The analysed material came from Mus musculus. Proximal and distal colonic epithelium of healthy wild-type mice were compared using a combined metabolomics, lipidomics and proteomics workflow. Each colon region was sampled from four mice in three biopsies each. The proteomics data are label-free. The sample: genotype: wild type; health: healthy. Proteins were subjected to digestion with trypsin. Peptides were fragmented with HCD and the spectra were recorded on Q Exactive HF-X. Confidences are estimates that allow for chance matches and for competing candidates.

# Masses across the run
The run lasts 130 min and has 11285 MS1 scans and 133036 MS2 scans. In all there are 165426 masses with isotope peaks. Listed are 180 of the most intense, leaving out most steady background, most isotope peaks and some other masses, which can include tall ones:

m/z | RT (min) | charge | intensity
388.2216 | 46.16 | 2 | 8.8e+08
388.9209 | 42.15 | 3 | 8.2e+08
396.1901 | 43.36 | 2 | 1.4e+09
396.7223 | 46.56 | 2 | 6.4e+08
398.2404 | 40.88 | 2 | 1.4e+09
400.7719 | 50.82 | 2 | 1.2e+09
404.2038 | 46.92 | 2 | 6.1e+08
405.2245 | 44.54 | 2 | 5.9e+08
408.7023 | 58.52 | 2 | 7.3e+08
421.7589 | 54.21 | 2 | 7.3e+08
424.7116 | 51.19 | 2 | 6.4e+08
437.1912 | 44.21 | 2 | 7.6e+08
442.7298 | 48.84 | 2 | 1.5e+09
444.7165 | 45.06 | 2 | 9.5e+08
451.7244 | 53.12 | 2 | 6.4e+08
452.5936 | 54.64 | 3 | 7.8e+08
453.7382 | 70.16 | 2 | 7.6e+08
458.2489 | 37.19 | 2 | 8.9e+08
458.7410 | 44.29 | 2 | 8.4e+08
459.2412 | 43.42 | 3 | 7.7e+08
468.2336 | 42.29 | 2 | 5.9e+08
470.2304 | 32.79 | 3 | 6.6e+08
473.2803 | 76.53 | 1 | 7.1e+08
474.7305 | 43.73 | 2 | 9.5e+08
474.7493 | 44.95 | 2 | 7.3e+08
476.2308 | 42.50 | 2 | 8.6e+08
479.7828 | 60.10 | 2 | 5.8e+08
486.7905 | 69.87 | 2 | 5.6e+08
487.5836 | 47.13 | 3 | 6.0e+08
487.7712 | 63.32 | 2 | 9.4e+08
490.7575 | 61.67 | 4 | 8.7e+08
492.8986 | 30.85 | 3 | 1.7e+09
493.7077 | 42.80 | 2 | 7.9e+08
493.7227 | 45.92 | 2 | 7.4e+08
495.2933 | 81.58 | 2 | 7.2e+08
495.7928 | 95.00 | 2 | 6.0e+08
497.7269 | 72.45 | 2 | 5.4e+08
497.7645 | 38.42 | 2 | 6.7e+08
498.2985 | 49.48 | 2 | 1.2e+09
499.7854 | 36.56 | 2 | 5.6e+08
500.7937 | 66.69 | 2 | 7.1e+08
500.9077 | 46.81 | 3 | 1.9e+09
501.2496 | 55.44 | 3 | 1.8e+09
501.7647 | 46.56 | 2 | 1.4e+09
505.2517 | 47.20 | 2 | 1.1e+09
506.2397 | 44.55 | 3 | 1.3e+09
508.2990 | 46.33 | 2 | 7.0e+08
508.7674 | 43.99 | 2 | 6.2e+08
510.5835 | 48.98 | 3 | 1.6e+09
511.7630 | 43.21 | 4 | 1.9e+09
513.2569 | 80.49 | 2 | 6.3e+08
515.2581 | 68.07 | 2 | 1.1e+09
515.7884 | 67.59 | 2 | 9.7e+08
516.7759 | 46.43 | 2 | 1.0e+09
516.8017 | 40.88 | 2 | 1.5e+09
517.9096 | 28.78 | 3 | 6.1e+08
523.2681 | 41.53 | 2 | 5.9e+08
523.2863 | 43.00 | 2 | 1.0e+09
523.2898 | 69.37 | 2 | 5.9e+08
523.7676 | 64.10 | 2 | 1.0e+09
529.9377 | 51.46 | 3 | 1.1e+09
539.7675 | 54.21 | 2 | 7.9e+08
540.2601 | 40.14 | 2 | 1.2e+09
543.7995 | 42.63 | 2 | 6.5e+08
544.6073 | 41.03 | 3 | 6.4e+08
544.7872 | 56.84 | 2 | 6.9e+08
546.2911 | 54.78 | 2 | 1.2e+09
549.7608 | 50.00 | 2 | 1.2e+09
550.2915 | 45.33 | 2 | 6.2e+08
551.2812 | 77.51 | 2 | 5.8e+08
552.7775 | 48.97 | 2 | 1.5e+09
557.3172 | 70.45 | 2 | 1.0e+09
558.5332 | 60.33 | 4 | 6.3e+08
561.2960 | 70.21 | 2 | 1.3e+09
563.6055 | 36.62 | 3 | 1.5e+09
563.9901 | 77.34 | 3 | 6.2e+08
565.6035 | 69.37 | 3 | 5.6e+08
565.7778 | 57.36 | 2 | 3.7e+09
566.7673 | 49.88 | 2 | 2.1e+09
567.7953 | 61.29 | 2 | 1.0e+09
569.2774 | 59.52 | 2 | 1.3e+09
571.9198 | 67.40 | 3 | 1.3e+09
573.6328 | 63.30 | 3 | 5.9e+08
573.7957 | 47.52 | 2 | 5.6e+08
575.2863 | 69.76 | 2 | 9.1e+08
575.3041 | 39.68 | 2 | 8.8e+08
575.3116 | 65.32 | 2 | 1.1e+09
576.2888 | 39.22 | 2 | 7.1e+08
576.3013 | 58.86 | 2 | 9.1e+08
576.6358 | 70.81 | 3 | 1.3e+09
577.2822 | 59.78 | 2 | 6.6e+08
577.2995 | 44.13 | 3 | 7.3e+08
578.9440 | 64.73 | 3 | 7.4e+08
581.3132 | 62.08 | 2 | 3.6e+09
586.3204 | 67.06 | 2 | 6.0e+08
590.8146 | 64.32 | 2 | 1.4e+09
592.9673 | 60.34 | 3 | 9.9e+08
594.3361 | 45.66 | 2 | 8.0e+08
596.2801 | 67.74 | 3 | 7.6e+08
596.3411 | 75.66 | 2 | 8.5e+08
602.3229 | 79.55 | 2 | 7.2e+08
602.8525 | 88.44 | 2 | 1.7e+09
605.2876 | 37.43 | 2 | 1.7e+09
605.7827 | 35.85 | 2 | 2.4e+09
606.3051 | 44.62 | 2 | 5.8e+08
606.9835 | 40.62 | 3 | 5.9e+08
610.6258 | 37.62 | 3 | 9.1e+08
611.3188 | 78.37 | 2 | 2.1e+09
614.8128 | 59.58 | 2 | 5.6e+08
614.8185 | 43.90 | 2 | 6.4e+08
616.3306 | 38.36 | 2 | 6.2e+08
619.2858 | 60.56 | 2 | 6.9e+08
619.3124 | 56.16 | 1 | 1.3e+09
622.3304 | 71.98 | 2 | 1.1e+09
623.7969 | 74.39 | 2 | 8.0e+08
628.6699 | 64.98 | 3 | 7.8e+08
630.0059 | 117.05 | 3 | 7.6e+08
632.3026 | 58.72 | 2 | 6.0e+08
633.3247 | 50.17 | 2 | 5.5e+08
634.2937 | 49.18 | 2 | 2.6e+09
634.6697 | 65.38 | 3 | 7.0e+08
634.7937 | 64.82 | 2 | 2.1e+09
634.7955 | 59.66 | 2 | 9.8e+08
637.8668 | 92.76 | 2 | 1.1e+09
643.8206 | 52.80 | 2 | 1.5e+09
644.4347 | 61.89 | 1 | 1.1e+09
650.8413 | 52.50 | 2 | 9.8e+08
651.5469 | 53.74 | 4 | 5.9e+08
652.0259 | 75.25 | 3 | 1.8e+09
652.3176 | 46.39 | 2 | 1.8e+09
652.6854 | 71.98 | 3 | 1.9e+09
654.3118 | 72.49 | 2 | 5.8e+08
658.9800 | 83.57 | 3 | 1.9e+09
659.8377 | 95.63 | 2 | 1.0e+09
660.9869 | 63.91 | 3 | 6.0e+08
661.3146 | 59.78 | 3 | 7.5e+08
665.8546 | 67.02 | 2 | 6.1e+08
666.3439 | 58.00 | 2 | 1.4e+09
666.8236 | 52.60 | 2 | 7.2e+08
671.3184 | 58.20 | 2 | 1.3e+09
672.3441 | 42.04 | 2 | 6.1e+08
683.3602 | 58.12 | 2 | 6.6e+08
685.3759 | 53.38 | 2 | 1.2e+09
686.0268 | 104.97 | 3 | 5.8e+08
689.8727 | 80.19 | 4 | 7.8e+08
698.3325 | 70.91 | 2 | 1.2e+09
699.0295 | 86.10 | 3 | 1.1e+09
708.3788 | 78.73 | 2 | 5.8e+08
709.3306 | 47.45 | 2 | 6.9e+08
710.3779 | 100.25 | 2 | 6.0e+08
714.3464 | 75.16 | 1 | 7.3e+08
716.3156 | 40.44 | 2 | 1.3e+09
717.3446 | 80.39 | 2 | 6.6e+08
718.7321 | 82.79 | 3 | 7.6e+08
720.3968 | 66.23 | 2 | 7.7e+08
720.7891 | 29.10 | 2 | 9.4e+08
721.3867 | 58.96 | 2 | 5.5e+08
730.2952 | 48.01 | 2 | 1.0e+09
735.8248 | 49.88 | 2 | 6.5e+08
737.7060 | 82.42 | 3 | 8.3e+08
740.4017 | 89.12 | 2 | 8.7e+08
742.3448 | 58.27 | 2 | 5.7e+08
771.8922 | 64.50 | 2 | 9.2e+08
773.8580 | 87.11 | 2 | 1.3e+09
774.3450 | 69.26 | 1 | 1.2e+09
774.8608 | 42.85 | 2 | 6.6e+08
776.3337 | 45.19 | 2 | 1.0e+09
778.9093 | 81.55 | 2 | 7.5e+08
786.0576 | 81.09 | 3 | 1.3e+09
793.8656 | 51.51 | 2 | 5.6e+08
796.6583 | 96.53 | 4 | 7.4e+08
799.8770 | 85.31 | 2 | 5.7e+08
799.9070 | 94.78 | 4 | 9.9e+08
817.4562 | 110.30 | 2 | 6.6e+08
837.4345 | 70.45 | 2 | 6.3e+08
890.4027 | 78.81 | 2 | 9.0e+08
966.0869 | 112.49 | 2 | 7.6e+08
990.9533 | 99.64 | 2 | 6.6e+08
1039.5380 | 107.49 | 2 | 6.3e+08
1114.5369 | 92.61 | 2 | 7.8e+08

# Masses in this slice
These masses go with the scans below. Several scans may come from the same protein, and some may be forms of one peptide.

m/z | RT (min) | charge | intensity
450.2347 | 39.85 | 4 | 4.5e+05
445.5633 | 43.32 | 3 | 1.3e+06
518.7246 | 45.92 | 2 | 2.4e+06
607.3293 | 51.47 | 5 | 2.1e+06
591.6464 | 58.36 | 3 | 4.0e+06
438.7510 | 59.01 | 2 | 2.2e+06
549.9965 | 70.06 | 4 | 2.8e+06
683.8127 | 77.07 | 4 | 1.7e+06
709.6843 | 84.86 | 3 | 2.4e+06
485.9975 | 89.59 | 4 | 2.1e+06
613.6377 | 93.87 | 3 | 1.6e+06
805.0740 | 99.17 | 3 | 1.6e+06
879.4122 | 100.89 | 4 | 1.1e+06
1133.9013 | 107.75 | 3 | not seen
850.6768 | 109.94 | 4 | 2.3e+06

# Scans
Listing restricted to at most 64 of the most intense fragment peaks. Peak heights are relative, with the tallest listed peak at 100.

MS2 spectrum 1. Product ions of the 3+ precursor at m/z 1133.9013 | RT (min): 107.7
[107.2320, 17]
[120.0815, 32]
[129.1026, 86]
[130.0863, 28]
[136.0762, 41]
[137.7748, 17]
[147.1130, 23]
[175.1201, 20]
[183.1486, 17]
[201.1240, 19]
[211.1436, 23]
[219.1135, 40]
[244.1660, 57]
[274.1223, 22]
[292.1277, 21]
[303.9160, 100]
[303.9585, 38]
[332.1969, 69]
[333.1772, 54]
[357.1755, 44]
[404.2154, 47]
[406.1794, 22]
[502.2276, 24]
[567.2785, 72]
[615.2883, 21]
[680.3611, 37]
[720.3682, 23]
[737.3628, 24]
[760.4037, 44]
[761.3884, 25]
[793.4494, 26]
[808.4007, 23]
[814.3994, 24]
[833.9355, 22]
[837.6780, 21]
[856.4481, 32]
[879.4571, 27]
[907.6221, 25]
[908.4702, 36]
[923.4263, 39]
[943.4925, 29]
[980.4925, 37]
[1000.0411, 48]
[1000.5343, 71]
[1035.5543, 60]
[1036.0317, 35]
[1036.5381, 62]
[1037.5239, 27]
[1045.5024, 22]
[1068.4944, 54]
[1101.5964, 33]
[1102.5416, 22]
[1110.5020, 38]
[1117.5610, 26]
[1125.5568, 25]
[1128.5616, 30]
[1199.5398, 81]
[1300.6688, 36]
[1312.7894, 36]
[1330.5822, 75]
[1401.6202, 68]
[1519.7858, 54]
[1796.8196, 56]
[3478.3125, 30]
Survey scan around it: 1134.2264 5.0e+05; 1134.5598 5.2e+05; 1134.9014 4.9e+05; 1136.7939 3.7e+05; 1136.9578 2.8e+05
Annotated peaks: y1-H2O = 129.10, y10 = 1199.54, y11 = 1330.58, y5 = 567.28, b20^2 iso1 = 1000.53, y12 = 1401.62, b21^2 = 1035.55, y3 = 333.18, y9 = 1068.49, b20^2 = 1000.04, y4 = 404.22, int. AAVN[Deamidated] = 357.18, imm(Y) = 136.08, y6 = 680.36, y8 = 908.47, b19^2 = 943.49, y1-NH3 = 130.09, y7 = 793.45, b2-NH3 = 211.14, y1 = 147.11, int. GYA = 292.13
Shortlist:
1. VKKPVIAAVN[Deamidated]GYALGGGC[Carbamidomethyl]ELAMMC[Carbamidomethyl]DIIYAGEK - more likely than not
Protein: Enoyl-CoA hydratase, mitochondrial (Echs1, Q8BH95), if the peptide is right

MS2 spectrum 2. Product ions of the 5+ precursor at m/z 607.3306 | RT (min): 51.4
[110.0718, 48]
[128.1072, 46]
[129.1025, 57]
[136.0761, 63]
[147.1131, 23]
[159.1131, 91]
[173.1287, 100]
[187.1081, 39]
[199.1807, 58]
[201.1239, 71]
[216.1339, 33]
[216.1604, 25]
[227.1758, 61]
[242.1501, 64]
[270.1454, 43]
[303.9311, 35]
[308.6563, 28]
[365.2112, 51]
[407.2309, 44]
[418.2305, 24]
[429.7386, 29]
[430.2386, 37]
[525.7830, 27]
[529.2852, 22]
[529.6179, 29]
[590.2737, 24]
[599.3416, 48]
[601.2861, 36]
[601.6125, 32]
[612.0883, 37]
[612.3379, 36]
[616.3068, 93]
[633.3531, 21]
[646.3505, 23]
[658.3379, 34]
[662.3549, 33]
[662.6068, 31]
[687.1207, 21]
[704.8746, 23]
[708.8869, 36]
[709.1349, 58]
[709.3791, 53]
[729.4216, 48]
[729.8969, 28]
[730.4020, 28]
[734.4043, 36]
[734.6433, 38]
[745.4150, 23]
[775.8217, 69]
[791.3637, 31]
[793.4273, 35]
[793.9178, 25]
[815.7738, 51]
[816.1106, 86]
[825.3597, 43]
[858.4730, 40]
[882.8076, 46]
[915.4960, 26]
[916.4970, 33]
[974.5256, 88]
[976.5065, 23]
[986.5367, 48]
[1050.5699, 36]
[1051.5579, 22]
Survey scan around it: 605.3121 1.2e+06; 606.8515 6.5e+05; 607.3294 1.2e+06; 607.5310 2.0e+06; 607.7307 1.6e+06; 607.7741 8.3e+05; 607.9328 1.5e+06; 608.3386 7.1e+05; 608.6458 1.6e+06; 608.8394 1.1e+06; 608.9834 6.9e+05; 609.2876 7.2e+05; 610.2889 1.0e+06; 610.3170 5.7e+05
Annotated peaks: a2 = 173.13, y23^3 iso1 = 816.11, b2 = 201.12, y1-H2O = 129.10, y23^3 = 815.77, y7^2 = 365.21, y7 = 729.42, imm(H) = 110.07, y25^3 = 882.81, b3-H2O = 270.15, y10 = 1050.57, y15^2 = 793.43, y2-H2O = 216.13, y15^3 iso1 = 529.62, y10^2 = 525.78, y4 = 418.23, y1 = 147.11, y15^3 = 529.29
Shortlist:
1. VTSVSNPTIKPHSVPSHTLPSHPLTPSSK - highly likely
Protein: Rho guanine nucleotide exchange factor 7 (Arhgef7, Q9ES28)

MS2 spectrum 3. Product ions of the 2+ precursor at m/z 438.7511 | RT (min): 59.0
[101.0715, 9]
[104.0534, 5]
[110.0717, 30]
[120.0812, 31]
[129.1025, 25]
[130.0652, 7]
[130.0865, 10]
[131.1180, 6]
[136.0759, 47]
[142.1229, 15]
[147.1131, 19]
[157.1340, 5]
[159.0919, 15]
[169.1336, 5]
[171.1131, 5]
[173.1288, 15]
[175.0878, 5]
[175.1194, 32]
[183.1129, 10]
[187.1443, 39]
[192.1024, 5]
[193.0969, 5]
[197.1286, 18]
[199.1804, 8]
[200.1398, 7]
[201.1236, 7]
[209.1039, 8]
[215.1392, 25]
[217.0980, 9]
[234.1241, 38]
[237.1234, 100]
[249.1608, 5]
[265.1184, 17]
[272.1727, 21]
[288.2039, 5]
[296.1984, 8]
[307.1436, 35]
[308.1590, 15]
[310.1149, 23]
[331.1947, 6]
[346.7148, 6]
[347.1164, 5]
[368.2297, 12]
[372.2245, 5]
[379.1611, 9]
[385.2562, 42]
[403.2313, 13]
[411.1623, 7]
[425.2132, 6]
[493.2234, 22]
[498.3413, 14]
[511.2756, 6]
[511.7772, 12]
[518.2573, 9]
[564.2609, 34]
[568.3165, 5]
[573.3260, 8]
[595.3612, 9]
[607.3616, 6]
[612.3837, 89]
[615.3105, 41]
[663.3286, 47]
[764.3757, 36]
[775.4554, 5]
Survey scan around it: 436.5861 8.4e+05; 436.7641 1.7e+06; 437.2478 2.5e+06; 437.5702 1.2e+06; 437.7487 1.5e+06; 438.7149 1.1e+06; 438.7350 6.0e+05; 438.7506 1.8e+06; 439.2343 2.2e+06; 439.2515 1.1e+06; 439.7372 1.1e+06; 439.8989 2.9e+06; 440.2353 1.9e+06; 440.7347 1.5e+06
Annotated peaks: a2 = 237.12, y5 = 612.38, imm(Y) = 136.08, y3 = 385.26, y1 = 175.12, b2 = 265.12, y4 = 498.34, y3-NH3 = 368.23, b3 = 379.16, y5-NH3 = 595.36, y2 = 288.20
Shortlist:
1. TYNIPIR - almost certain
Protein: Ubiquitin-conjugating enzyme E2 variant 3 (Uevld, Q3U1V6)

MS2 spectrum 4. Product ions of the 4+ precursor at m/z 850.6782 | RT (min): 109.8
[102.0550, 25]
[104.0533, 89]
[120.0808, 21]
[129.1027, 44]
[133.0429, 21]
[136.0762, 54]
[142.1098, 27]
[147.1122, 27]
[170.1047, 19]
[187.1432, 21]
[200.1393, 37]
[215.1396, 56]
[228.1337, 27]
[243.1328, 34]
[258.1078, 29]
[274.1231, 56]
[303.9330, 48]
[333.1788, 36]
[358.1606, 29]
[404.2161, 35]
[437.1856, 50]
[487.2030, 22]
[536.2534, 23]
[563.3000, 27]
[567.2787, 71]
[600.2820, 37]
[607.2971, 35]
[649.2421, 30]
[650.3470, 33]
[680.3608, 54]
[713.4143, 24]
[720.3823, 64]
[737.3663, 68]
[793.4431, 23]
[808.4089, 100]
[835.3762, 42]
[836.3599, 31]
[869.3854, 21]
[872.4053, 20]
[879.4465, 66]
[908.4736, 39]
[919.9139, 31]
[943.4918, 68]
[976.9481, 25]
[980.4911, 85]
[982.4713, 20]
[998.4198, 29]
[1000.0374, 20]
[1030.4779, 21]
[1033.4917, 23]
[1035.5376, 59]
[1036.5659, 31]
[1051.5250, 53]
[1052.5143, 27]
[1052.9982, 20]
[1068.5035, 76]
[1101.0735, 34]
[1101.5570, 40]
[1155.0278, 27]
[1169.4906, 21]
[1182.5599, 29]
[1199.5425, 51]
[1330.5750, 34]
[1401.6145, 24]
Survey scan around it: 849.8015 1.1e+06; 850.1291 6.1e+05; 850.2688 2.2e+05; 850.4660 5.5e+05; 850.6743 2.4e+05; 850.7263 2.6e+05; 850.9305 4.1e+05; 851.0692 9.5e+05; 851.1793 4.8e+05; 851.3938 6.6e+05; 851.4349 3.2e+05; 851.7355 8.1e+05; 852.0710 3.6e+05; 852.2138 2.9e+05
Annotated peaks: imm(M) = 104.05, y9 = 1068.50, y5 = 567.28, b19^2 = 943.49, b21^2 = 1035.54, imm(Y) = 136.08, y6 = 680.36, y10 = 1199.54, y1-H2O = 129.10, y8 = 908.47, y10^2 = 600.28, y3 = 333.18, y4 = 404.22, b22^2 = 1101.07, y11 = 1330.58, int. AGE = 258.11, y1 = 147.11, int. LGG = 228.13, imm(E) = 102.06, b14^2 = 713.41, y12 = 1401.61, y7 = 793.44, imm(C(cam)) = 133.04, b20^2 = 1000.04
Shortlist:
1. VKKPVIAAVN[Deamidated]GYALGGGC[Carbamidomethyl]ELAMMC[Carbamidomethyl]DIIYAGEK - more likely than not
Protein: Enoyl-CoA hydratase, mitochondrial (Echs1, Q8BH95), if the peptide is right

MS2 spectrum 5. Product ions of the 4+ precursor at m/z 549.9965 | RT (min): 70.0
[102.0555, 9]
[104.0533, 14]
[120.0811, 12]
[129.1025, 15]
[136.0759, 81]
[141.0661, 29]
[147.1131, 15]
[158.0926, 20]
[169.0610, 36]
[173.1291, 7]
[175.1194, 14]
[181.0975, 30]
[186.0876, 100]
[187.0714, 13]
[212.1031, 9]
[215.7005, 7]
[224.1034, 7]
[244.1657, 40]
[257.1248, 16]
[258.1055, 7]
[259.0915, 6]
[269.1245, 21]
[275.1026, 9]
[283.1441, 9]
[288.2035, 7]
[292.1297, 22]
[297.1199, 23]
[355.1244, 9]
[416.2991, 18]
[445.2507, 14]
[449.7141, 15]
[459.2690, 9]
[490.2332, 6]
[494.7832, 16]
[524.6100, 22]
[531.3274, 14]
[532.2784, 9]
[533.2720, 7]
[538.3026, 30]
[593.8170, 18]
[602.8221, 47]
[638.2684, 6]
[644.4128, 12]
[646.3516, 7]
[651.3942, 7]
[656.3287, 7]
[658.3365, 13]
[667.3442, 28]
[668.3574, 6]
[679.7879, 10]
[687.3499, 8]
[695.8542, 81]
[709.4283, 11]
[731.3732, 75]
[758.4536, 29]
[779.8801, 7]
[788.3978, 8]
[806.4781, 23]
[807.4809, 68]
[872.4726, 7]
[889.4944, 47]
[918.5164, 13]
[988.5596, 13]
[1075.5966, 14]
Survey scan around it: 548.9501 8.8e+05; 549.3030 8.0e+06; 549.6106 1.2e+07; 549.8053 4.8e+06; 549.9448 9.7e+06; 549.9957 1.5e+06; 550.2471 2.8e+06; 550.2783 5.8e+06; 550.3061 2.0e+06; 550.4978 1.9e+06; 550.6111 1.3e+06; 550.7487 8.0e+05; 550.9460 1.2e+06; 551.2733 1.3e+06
Annotated peaks: imm(Y) = 136.08, y2 = 244.17, y1-H2O = 129.10, y1 = 147.11, imm(M) = 104.05, imm(F) = 120.08, b11-H2O^2 = 679.79, a2 = 283.14, y4 = 490.23, b10^2 = 638.27
Shortlist:
1. YFFFHHSHGDTMTVMDPK - about even
Protein: Carboxypeptidase Q (Cpq, Q9WVJ3), if the peptide is right
Further peaks fit a co-eluting peptide: ANAGEESVMNLDKLR, charge 3, m/z 549.61; its peaks: y1 = 175.12, b2 = 186.09, b3 = 257.12, y2 = 288.20, y3 = 416.30, y4 = 531.33, y5 = 644.41, y6 = 758.45, y7 = 889.49, y8 = 988.56, y9 = 1075.60

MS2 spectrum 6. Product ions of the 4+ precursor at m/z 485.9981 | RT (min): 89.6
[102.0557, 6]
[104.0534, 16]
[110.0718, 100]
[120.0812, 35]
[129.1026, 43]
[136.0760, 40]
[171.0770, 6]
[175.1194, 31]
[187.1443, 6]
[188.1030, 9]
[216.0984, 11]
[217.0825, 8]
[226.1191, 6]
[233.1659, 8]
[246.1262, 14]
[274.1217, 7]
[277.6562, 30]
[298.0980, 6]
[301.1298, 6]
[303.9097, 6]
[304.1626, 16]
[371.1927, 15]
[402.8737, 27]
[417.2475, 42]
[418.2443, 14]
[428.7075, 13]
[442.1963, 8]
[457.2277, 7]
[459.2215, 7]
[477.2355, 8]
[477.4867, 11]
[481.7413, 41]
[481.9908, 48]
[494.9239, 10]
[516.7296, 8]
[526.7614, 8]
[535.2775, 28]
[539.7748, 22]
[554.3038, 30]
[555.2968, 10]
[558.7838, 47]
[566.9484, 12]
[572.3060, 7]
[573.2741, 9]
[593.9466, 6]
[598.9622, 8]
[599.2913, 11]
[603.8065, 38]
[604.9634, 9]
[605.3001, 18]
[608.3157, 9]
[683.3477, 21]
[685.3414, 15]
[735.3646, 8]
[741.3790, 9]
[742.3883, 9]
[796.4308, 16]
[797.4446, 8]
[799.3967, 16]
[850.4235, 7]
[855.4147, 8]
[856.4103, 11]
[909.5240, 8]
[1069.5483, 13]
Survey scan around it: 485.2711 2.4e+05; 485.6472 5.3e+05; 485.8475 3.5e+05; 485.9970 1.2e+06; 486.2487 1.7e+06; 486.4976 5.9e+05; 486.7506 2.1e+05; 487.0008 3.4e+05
Annotated peaks: imm(H) = 110.07, parent-NH3^4 iso1 = 481.99, y3 = 417.25, parent-NH3^4 = 481.74, imm(Y) = 136.08, y9^2 = 603.81, y1 = 175.12, y4^2 = 277.66, y4 = 554.30, y8^2 = 535.28, y9^3 = 402.87, y5 = 683.35, y14^3 iso1 = 605.30, y12^2 = 799.40, y6 = 796.43, y2 = 304.16, y10^2 = 685.34, int. C[Carbamidomethyl]L-CO = 246.13, y8 = 1069.55, y13^3 = 566.95, int. NT = 216.10, y11^3 = 494.92, b9^2 = 573.27, int. NT-CO = 188.10, y14^3 = 604.96, y7 = 909.52, int. TD = 217.08, y8-NH3^2 = 526.76, b6 = 735.36, b8^2 = 516.73, b4-NH3 = 442.20, b4 = 459.22, y10^3 = 457.23, int. C[Carbamidomethyl]L = 274.12, b5 = 572.31, int. YH = 301.13, imm(E) = 102.06, int. HC[Carbamidomethyl] = 298.10, b2-NH3 = 226.12
Shortlist:
1. KNTDLYHC[Carbamidomethyl]LLEHLER - almost certain
Protein: Protein POF1B (Pof1b, Q8K4L4)

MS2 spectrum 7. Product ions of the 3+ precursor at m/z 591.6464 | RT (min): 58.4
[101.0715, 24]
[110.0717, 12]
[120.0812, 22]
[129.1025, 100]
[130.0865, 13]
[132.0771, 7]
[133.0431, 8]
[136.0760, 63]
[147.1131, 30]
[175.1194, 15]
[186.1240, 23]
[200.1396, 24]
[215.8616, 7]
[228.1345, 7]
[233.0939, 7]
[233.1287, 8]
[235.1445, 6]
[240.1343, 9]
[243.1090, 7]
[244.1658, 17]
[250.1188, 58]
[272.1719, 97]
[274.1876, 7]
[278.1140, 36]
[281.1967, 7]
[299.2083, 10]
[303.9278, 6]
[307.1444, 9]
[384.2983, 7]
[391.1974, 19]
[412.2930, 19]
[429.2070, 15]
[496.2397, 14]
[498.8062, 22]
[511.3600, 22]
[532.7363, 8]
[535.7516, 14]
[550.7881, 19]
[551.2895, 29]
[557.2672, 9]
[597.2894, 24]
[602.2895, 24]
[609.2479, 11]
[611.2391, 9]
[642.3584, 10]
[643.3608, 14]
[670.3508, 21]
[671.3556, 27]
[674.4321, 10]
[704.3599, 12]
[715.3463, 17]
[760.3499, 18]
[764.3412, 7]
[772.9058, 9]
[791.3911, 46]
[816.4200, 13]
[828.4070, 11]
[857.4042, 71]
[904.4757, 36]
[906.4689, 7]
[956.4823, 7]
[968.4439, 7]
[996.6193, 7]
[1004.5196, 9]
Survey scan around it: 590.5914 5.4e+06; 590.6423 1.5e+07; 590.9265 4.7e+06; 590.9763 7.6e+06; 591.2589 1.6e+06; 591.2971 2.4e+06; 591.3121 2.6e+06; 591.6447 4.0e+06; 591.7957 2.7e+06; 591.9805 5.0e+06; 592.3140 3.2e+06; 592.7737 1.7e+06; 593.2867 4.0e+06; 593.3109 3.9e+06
Annotated peaks: y1-H2O = 129.10, y7 = 857.40, imm(Y) = 136.08, y1 = 147.11, y5 = 597.29, imm(Q) = 101.07, b2 = 186.12, b5 = 511.36, b4 = 412.29, y6 = 760.35, y7^2 = 429.21, y4 = 496.24, y1-NH3 = 130.09, b3 = 299.21, b3-H2O = 281.20, y8-NH3 = 968.44, a4 = 384.30
Shortlist:
1. GKIIVYNQPYTGYEK - almost certain
Protein: Carboxypeptidase Q (Cpq, Q9WVJ3)

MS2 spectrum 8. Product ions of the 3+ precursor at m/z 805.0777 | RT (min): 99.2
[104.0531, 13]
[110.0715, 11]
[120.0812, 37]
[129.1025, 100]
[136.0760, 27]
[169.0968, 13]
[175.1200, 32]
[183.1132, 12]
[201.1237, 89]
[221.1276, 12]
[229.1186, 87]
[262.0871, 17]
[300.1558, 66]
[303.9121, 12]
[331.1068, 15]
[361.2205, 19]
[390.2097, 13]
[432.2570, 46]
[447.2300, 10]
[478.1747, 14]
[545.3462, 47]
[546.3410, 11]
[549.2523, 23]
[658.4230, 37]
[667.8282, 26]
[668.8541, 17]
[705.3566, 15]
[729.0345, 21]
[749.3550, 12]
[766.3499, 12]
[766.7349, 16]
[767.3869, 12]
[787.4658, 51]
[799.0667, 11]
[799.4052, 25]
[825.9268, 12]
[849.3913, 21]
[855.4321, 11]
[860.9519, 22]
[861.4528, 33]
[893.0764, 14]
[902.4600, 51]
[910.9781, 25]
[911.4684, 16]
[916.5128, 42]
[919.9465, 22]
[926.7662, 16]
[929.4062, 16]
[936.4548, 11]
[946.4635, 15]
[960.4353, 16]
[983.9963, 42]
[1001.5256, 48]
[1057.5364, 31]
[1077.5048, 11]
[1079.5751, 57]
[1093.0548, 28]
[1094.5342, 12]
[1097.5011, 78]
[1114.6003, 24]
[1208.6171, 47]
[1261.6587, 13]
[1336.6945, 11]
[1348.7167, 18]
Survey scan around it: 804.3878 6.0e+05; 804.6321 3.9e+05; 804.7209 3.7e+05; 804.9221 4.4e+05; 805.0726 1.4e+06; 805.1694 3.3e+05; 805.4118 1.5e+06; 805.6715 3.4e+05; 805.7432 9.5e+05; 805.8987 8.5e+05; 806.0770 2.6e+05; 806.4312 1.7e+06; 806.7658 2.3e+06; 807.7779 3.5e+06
Annotated peaks: a2 = 201.12, b2 = 229.12, b3 = 300.16, y9 = 1079.58, y7 = 787.47, y5 = 545.35, y10 = 1208.62, y4 = 432.26, y16^2 = 984.00, y8 = 916.51, imm(F) = 120.08, y6 = 658.42, y1 = 175.12, y17^2 = 1057.54, y18^2 = 1093.05, imm(Y) = 136.08, b11^2 = 667.83, parent-NH3^3 = 799.41, y15^2 = 919.95, y18^3 = 729.03, y3 = 361.22, y11^2 = 668.85, y19^3 = 766.73, b8 = 946.46, y17^3 = 705.36, imm(M) = 104.05, b12^2 = 749.36, b9 = 1077.50, y14^2 = 855.43, parent-H2O^3 = 799.07, b4 = 447.23
Shortlist:
1. DLAFKENQMKEYEELLASVR - almost certain
Protein: Protein POF1B (Pof1b, Q8K4L4)

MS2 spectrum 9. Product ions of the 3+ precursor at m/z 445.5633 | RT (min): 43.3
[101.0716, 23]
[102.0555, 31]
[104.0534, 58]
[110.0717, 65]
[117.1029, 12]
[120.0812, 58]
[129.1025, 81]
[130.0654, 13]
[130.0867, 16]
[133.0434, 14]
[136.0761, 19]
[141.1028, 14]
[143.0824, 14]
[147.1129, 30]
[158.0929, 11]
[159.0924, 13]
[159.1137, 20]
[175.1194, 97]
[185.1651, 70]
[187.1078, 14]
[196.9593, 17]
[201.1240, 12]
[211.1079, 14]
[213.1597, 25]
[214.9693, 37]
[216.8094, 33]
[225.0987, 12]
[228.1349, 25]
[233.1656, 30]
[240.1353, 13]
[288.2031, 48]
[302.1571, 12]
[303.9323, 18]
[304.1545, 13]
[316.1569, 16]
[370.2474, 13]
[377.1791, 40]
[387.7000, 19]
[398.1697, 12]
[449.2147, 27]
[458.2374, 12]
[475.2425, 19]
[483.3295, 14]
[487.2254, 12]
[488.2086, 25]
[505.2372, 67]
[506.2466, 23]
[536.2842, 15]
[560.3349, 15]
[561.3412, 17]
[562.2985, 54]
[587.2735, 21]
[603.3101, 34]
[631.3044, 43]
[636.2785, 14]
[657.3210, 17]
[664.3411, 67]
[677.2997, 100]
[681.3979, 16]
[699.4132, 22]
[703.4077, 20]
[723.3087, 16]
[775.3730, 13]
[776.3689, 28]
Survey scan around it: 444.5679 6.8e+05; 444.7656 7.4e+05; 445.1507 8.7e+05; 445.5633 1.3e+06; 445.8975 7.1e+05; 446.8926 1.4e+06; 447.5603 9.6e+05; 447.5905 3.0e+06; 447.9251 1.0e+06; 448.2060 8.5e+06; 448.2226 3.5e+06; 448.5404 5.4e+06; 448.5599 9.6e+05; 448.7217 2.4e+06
Annotated peaks: y1 = 175.12, y4 = 505.24, imm(M) = 104.05, y3 = 377.18, imm(E) = 102.06, b4-H2O^2 = 233.17, y4-NH3 = 488.21, imm(Q) = 101.07, b6-H2O = 681.40, y6 = 723.31, b4 = 483.33, y5 = 636.28, b3 = 370.25, b2-NH3 = 240.14, y4-H2O = 487.23, y1-NH3 = 158.09
Shortlist:
1. KQILESMQSDR - almost certain
Protein: Golgin subfamily A member 2 (Golga2, Q921M4)

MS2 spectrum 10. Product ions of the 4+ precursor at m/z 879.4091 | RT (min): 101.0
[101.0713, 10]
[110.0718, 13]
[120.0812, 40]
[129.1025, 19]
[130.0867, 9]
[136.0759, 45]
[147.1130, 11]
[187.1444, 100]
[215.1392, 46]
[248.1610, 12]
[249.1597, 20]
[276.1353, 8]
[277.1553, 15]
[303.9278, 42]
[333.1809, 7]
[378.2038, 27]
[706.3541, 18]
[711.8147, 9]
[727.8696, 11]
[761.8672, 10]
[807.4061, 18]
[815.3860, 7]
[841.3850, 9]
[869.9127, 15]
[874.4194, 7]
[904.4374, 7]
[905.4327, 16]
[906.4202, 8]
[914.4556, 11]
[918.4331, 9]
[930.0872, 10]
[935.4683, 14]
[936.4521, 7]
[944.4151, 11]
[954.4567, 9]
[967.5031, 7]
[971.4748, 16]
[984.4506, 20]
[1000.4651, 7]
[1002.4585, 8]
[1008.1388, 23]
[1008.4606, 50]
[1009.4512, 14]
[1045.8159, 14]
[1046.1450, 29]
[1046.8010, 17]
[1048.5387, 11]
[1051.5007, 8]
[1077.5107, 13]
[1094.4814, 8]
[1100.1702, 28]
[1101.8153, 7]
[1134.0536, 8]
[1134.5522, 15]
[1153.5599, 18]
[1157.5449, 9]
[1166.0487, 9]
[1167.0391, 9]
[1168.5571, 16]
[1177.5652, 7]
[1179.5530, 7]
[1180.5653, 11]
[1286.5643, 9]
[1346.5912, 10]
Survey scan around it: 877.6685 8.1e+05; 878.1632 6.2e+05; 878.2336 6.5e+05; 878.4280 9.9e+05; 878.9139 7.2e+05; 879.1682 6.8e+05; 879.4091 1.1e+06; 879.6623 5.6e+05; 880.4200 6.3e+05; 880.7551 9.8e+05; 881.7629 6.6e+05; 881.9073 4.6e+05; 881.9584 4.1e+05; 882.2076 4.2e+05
Annotated peaks: a2 = 187.14, y27^3 = 1008.46, b2 = 215.14, imm(Y) = 136.08, imm(F) = 120.08, y28^3 = 1046.15, b3 = 378.20, int. LY-CO = 249.16, y1-H2O = 129.10, y21^2 = 1153.56, int. LY = 277.16, imm(H) = 110.07, y2 = 248.16, y1 = 147.11, y7 = 841.39, y8 = 954.46, y1-NH3 = 130.09, y12^2 = 711.81, y8-H2O = 936.45
Shortlist:
1. TLYLAYC[Carbamidomethyl]AN[Deamidated]HPSAVSVLTEHSEDLGEFMETK via the M+1 peak - about even
2. TLYLAYC[Carbamidomethyl]ANHPSAVSVLTEHSEDLGEFMETK via the M+2 peak - less likely
Protein: Rho guanine nucleotide exchange factor 7 (Arhgef7, Q9ES28)

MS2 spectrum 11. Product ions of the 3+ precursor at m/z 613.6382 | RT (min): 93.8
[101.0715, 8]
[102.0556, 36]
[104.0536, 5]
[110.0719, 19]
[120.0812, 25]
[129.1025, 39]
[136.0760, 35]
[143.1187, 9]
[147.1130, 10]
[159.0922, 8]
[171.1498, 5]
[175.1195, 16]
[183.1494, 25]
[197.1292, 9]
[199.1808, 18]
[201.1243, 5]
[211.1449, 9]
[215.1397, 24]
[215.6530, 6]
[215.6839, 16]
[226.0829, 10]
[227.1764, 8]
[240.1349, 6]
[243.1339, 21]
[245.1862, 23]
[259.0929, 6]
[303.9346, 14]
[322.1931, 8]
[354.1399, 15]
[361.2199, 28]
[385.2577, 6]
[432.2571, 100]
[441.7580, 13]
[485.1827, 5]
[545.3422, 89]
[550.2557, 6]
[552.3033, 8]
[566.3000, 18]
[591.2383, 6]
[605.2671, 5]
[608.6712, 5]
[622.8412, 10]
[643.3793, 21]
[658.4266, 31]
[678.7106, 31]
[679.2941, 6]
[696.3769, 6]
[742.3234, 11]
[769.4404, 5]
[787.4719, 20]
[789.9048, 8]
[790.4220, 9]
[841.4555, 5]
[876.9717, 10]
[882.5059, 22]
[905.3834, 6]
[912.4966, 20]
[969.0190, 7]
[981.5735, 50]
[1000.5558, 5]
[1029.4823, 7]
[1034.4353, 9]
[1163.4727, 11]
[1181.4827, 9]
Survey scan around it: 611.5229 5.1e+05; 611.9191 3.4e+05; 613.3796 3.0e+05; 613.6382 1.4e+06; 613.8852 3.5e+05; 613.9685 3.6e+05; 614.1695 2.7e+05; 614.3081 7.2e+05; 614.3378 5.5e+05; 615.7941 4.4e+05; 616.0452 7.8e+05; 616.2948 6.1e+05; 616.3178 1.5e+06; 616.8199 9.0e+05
Relative to scan 8, this peptide measures about 574.32 Da lighter. Recurring here: scan 8's y1, y3, y4, y5, y6 and y7.
Annotated peaks: y4 = 432.26, y5 = 545.34, a1 = 102.06, imm(Y) = 136.08, y6 = 658.43, y3 = 361.22, int. EL-CO = 215.14, int. EL = 243.13, y7 = 787.47, int. LL-CO = 199.18, y1 = 175.12, b3-H2O = 354.14, b9-H2O = 1163.47, b6-H2O = 742.32, b2-H2O = 226.08, b9 = 1181.48, b8-H2O = 1034.44, int. LL = 227.18, y13-NH3^2 = 789.90, imm(Q) = 101.07, int. EE = 259.09, int. KEYE = 550.26, b9^2 = 591.24, b7-H2O = 905.38, b4-H2O = 485.18, imm(M) = 104.05
Shortlist:
1. ENQMKEYEELLASVR - highly likely
Protein: Protein POF1B (Pof1b, Q8K4L4)

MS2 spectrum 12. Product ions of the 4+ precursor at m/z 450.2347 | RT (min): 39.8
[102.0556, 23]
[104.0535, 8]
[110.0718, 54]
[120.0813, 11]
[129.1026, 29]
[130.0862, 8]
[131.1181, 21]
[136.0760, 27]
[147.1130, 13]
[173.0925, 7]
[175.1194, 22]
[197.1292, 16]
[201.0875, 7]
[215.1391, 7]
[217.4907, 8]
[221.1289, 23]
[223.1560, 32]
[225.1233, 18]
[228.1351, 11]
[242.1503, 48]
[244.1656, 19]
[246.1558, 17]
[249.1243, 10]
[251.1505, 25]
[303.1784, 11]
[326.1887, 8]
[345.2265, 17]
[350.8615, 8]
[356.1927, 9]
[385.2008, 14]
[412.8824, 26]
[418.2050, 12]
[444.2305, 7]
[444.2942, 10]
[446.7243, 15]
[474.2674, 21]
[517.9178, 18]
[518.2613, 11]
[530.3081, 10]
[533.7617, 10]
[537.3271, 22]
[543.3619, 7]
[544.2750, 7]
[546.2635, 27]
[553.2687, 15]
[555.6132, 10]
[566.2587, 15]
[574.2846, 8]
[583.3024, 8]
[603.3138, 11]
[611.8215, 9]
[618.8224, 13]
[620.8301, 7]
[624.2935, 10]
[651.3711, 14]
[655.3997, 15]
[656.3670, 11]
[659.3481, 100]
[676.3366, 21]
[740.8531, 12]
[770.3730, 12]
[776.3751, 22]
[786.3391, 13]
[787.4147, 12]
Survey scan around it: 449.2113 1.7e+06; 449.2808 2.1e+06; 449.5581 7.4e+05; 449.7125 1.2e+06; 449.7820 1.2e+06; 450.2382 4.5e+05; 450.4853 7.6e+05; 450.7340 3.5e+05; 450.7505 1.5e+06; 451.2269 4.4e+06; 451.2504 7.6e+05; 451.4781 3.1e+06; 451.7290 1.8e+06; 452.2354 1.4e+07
Annotated peaks: imm(H) = 110.07, y1-H2O = 129.10, imm(E) = 102.06, y1 = 147.11, b2 = 228.14, b3 = 356.19, y10-H2O^2 = 611.82, y1-NH3 = 130.09, imm(M) = 104.05, y10^2 = 620.83
Shortlist:
1. VQQMAEQVHTLKEEK - highly likely
Protein: Golgin subfamily A member 2 (Golga2, Q921M4)

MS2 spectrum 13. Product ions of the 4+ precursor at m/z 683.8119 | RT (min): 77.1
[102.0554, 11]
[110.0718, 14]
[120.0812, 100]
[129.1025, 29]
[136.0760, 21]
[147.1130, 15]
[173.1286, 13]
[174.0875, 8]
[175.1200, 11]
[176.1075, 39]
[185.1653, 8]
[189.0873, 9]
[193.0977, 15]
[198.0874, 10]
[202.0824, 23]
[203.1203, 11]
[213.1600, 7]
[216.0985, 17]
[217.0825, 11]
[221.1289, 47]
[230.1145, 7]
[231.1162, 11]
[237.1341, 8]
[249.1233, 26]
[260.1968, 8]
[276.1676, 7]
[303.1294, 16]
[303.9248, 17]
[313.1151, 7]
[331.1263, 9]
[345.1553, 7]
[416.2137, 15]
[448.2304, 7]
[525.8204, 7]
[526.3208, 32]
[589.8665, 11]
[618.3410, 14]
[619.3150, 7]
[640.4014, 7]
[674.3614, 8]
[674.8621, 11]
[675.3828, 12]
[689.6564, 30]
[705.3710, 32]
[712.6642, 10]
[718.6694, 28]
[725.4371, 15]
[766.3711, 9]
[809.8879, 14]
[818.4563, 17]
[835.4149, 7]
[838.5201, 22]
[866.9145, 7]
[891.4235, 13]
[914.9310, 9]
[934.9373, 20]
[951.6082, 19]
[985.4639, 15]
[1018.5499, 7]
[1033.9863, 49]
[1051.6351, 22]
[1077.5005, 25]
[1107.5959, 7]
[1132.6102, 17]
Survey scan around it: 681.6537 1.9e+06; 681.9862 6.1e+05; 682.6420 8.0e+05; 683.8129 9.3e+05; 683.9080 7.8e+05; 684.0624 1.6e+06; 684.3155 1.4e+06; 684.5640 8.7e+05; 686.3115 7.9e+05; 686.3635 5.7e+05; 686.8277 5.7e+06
Annotated peaks: imm(F) = 120.08, y18^2 = 1033.99, a2 = 221.13, y6 = 705.37, y18^3 = 689.66, y19^3 = 718.67, b2 = 249.12, y19^2 = 1077.50, int. NS = 202.08, imm(Y) = 136.08, y16^2 = 934.94, int. TN = 216.10, y7 = 818.46, y17^2 = 985.46, imm(H) = 110.07, y14^2 = 809.89, y5 = 618.34, y15^2 = 891.42, y1 = 175.12, int. SE = 217.08, b2-H2O = 231.12, imm(E) = 102.06, int. TN-H2O = 198.09, int. NSE = 331.13, y13^2 = 766.37, int. NS-CO = 174.09, int. NSE-H2O = 313.12, y3 = 448.23, b3-H2O = 345.16
Shortlist:
1. FTNSESPTSYSHMDSDKLSGLWSR - almost certain
Protein: Torsin-1A-interacting protein 2 (Tor1aip2, Q8BYU6)
Further peaks fit a co-eluting peptide: TSNLLLSHAGILK, charge 2, m/z 683.91; its peaks: y1 = 147.11, b2 = 189.09, y2 = 260.20, b3 = 303.13, b4 = 416.21, y7 = 725.44, y8 = 838.52

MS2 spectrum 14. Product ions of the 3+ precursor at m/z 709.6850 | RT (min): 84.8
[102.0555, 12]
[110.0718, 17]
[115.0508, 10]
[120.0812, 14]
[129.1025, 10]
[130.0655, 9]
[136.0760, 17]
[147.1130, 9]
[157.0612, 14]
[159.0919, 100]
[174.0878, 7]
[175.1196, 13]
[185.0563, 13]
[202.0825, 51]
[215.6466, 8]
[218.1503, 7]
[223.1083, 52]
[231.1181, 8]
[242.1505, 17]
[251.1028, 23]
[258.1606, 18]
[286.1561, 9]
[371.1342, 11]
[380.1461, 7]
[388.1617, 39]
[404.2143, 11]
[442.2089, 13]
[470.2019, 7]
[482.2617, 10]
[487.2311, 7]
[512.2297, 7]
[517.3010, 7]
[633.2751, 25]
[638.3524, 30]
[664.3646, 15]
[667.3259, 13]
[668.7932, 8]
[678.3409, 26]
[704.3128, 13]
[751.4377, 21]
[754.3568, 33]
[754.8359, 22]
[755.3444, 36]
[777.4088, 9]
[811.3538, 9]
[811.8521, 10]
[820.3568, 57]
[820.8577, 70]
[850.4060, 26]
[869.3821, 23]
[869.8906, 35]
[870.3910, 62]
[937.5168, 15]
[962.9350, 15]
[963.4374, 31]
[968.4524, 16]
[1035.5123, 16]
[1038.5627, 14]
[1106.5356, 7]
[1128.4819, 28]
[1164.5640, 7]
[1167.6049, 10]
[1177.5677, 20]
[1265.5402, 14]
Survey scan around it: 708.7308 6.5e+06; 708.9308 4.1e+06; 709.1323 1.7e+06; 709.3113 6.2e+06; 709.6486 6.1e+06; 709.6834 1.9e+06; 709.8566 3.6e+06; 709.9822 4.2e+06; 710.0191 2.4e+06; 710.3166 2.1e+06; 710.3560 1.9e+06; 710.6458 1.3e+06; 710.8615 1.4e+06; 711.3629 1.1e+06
Annotated peaks: b8 = 850.41, imm(H) = 110.07, y10 = 1035.51, y6 = 664.36, imm(F) = 120.08, imm(E) = 102.06, y4 = 404.21, y1-H2O = 129.10, y1 = 147.11, y11 = 1164.56, y5 = 517.30, y2 = 218.15
Shortlist:
1. LGEHNIDALEGGEQFIDAAK - highly likely
Protein: trypsin (Prss3b, Q9CPN9)
Further peaks fit a co-eluting peptide: SNWVMTAAHC[Carbamidomethyl]VDSPMTYR, charge 3, m/z 709.32; its peaks: y1 = 175.12, b2 = 202.08, b3 = 388.16, b4 = 487.23, y5 = 667.33, y6 = 754.36, y7 = 869.38, y8 = 968.45, y9 = 1128.48, y10 = 1265.54

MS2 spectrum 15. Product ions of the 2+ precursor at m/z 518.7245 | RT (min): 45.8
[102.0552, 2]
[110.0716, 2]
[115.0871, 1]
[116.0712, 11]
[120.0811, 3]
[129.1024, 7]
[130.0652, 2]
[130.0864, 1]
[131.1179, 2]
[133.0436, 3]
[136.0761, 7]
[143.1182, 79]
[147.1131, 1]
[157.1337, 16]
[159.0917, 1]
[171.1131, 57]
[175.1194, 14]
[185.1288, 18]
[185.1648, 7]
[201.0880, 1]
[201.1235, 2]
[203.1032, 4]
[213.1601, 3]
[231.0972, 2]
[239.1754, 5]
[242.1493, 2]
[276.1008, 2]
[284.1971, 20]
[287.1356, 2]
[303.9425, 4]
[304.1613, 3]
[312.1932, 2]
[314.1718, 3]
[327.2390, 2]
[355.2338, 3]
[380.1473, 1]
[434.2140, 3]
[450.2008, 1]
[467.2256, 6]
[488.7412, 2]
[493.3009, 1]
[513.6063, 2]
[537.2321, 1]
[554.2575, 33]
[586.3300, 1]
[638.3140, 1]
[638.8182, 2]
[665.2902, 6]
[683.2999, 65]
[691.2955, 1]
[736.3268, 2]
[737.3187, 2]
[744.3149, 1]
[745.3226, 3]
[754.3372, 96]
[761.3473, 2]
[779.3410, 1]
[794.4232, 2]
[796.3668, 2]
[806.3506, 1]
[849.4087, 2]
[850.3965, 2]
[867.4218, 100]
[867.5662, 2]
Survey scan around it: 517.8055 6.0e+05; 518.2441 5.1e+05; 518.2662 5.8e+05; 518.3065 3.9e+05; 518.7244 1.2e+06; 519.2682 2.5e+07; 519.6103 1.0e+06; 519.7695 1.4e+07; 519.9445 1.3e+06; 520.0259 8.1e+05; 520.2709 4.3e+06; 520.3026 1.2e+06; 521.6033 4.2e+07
Annotated peaks: y1 = 116.07, a2 = 203.10, imm(C(cam)) = 133.04, imm(E) = 102.06, b2 = 231.10, y2 = 276.10, b6 = 761.35, b6-NH3 = 744.31, imm(W) = 159.09, y6 = 806.35
Shortlist:
1. TEDKWTC[Carbamidomethyl]P - highly likely
Protein: Protein POF1B (Pof1b, Q8K4L4)
Further peaks fit a co-eluting peptide: AVLAESYER, charge 2, m/z 519.27; its peaks: b2 = 171.11, y1 = 175.12, b3 = 284.20, y2 = 304.16, b4 = 355.23, y3 = 467.23, y4 = 554.26, y5 = 683.30, y6 = 754.34, y7 = 867.42

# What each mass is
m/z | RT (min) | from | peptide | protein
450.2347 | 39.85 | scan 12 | VQQMAEQVHTLKEEK | Golga2
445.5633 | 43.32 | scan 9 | KQILESMQSDR | Golga2
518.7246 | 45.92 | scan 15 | TEDKWTC[Carbamidomethyl]P | Pof1b
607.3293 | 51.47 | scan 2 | VTSVSNPTIKPHSVPSHTLPSHPLTPSSK | Arhgef7
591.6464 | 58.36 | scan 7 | GKIIVYNQPYTGYEK | Cpq
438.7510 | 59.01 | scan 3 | TYNIPIR | Uevld
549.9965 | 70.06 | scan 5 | YFFFHHSHGDTMTVMDPK (uncertain) | Cpq, if the peptide is right
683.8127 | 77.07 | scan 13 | FTNSESPTSYSHMDSDKLSGLWSR | Tor1aip2
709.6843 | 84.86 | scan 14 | LGEHNIDALEGGEQFIDAAK | Prss3b
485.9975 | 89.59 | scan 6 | KNTDLYHC[Carbamidomethyl]LLEHLER | Pof1b
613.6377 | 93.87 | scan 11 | ENQMKEYEELLASVR | Pof1b
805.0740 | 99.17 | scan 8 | DLAFKENQMKEYEELLASVR | Pof1b
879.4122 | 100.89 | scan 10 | TLYLAYC[Carbamidomethyl]AN[Deamidated]HPSAVSVLTEHSEDLGEFMETK via the M+1 peak (uncertain) | Arhgef7
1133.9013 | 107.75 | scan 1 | VKKPVIAAVN[Deamidated]GYALGGGC[Carbamidomethyl]ELAMMC[Carbamidomethyl]DIIYAGEK (uncertain) | Echs1, if the peptide is right
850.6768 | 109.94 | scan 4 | VKKPVIAAVN[Deamidated]GYALGGGC[Carbamidomethyl]ELAMMC[Carbamidomethyl]DIIYAGEK (uncertain) | Echs1, if the peptide is right

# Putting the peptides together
- Scans 2 and 10: 2 peptides of Rho guanine nucleotide exchange factor 7 (Arhgef7, Q9ES28). These scans cover residues 338-368 and 558-586 of its 862 residues.
- Scans 6, 8, 11 and 15: 4 peptides of Protein POF1B (Pof1b, Q8K4L4). These scans cover residues 265-279, 360-379 and 580-587 of its 587 residues.
- Scans 9 and 12: 2 peptides of Golgin subfamily A member 2 (Golga2, Q921M4). These scans cover residues 411-425 and 522-532 of its 999 residues.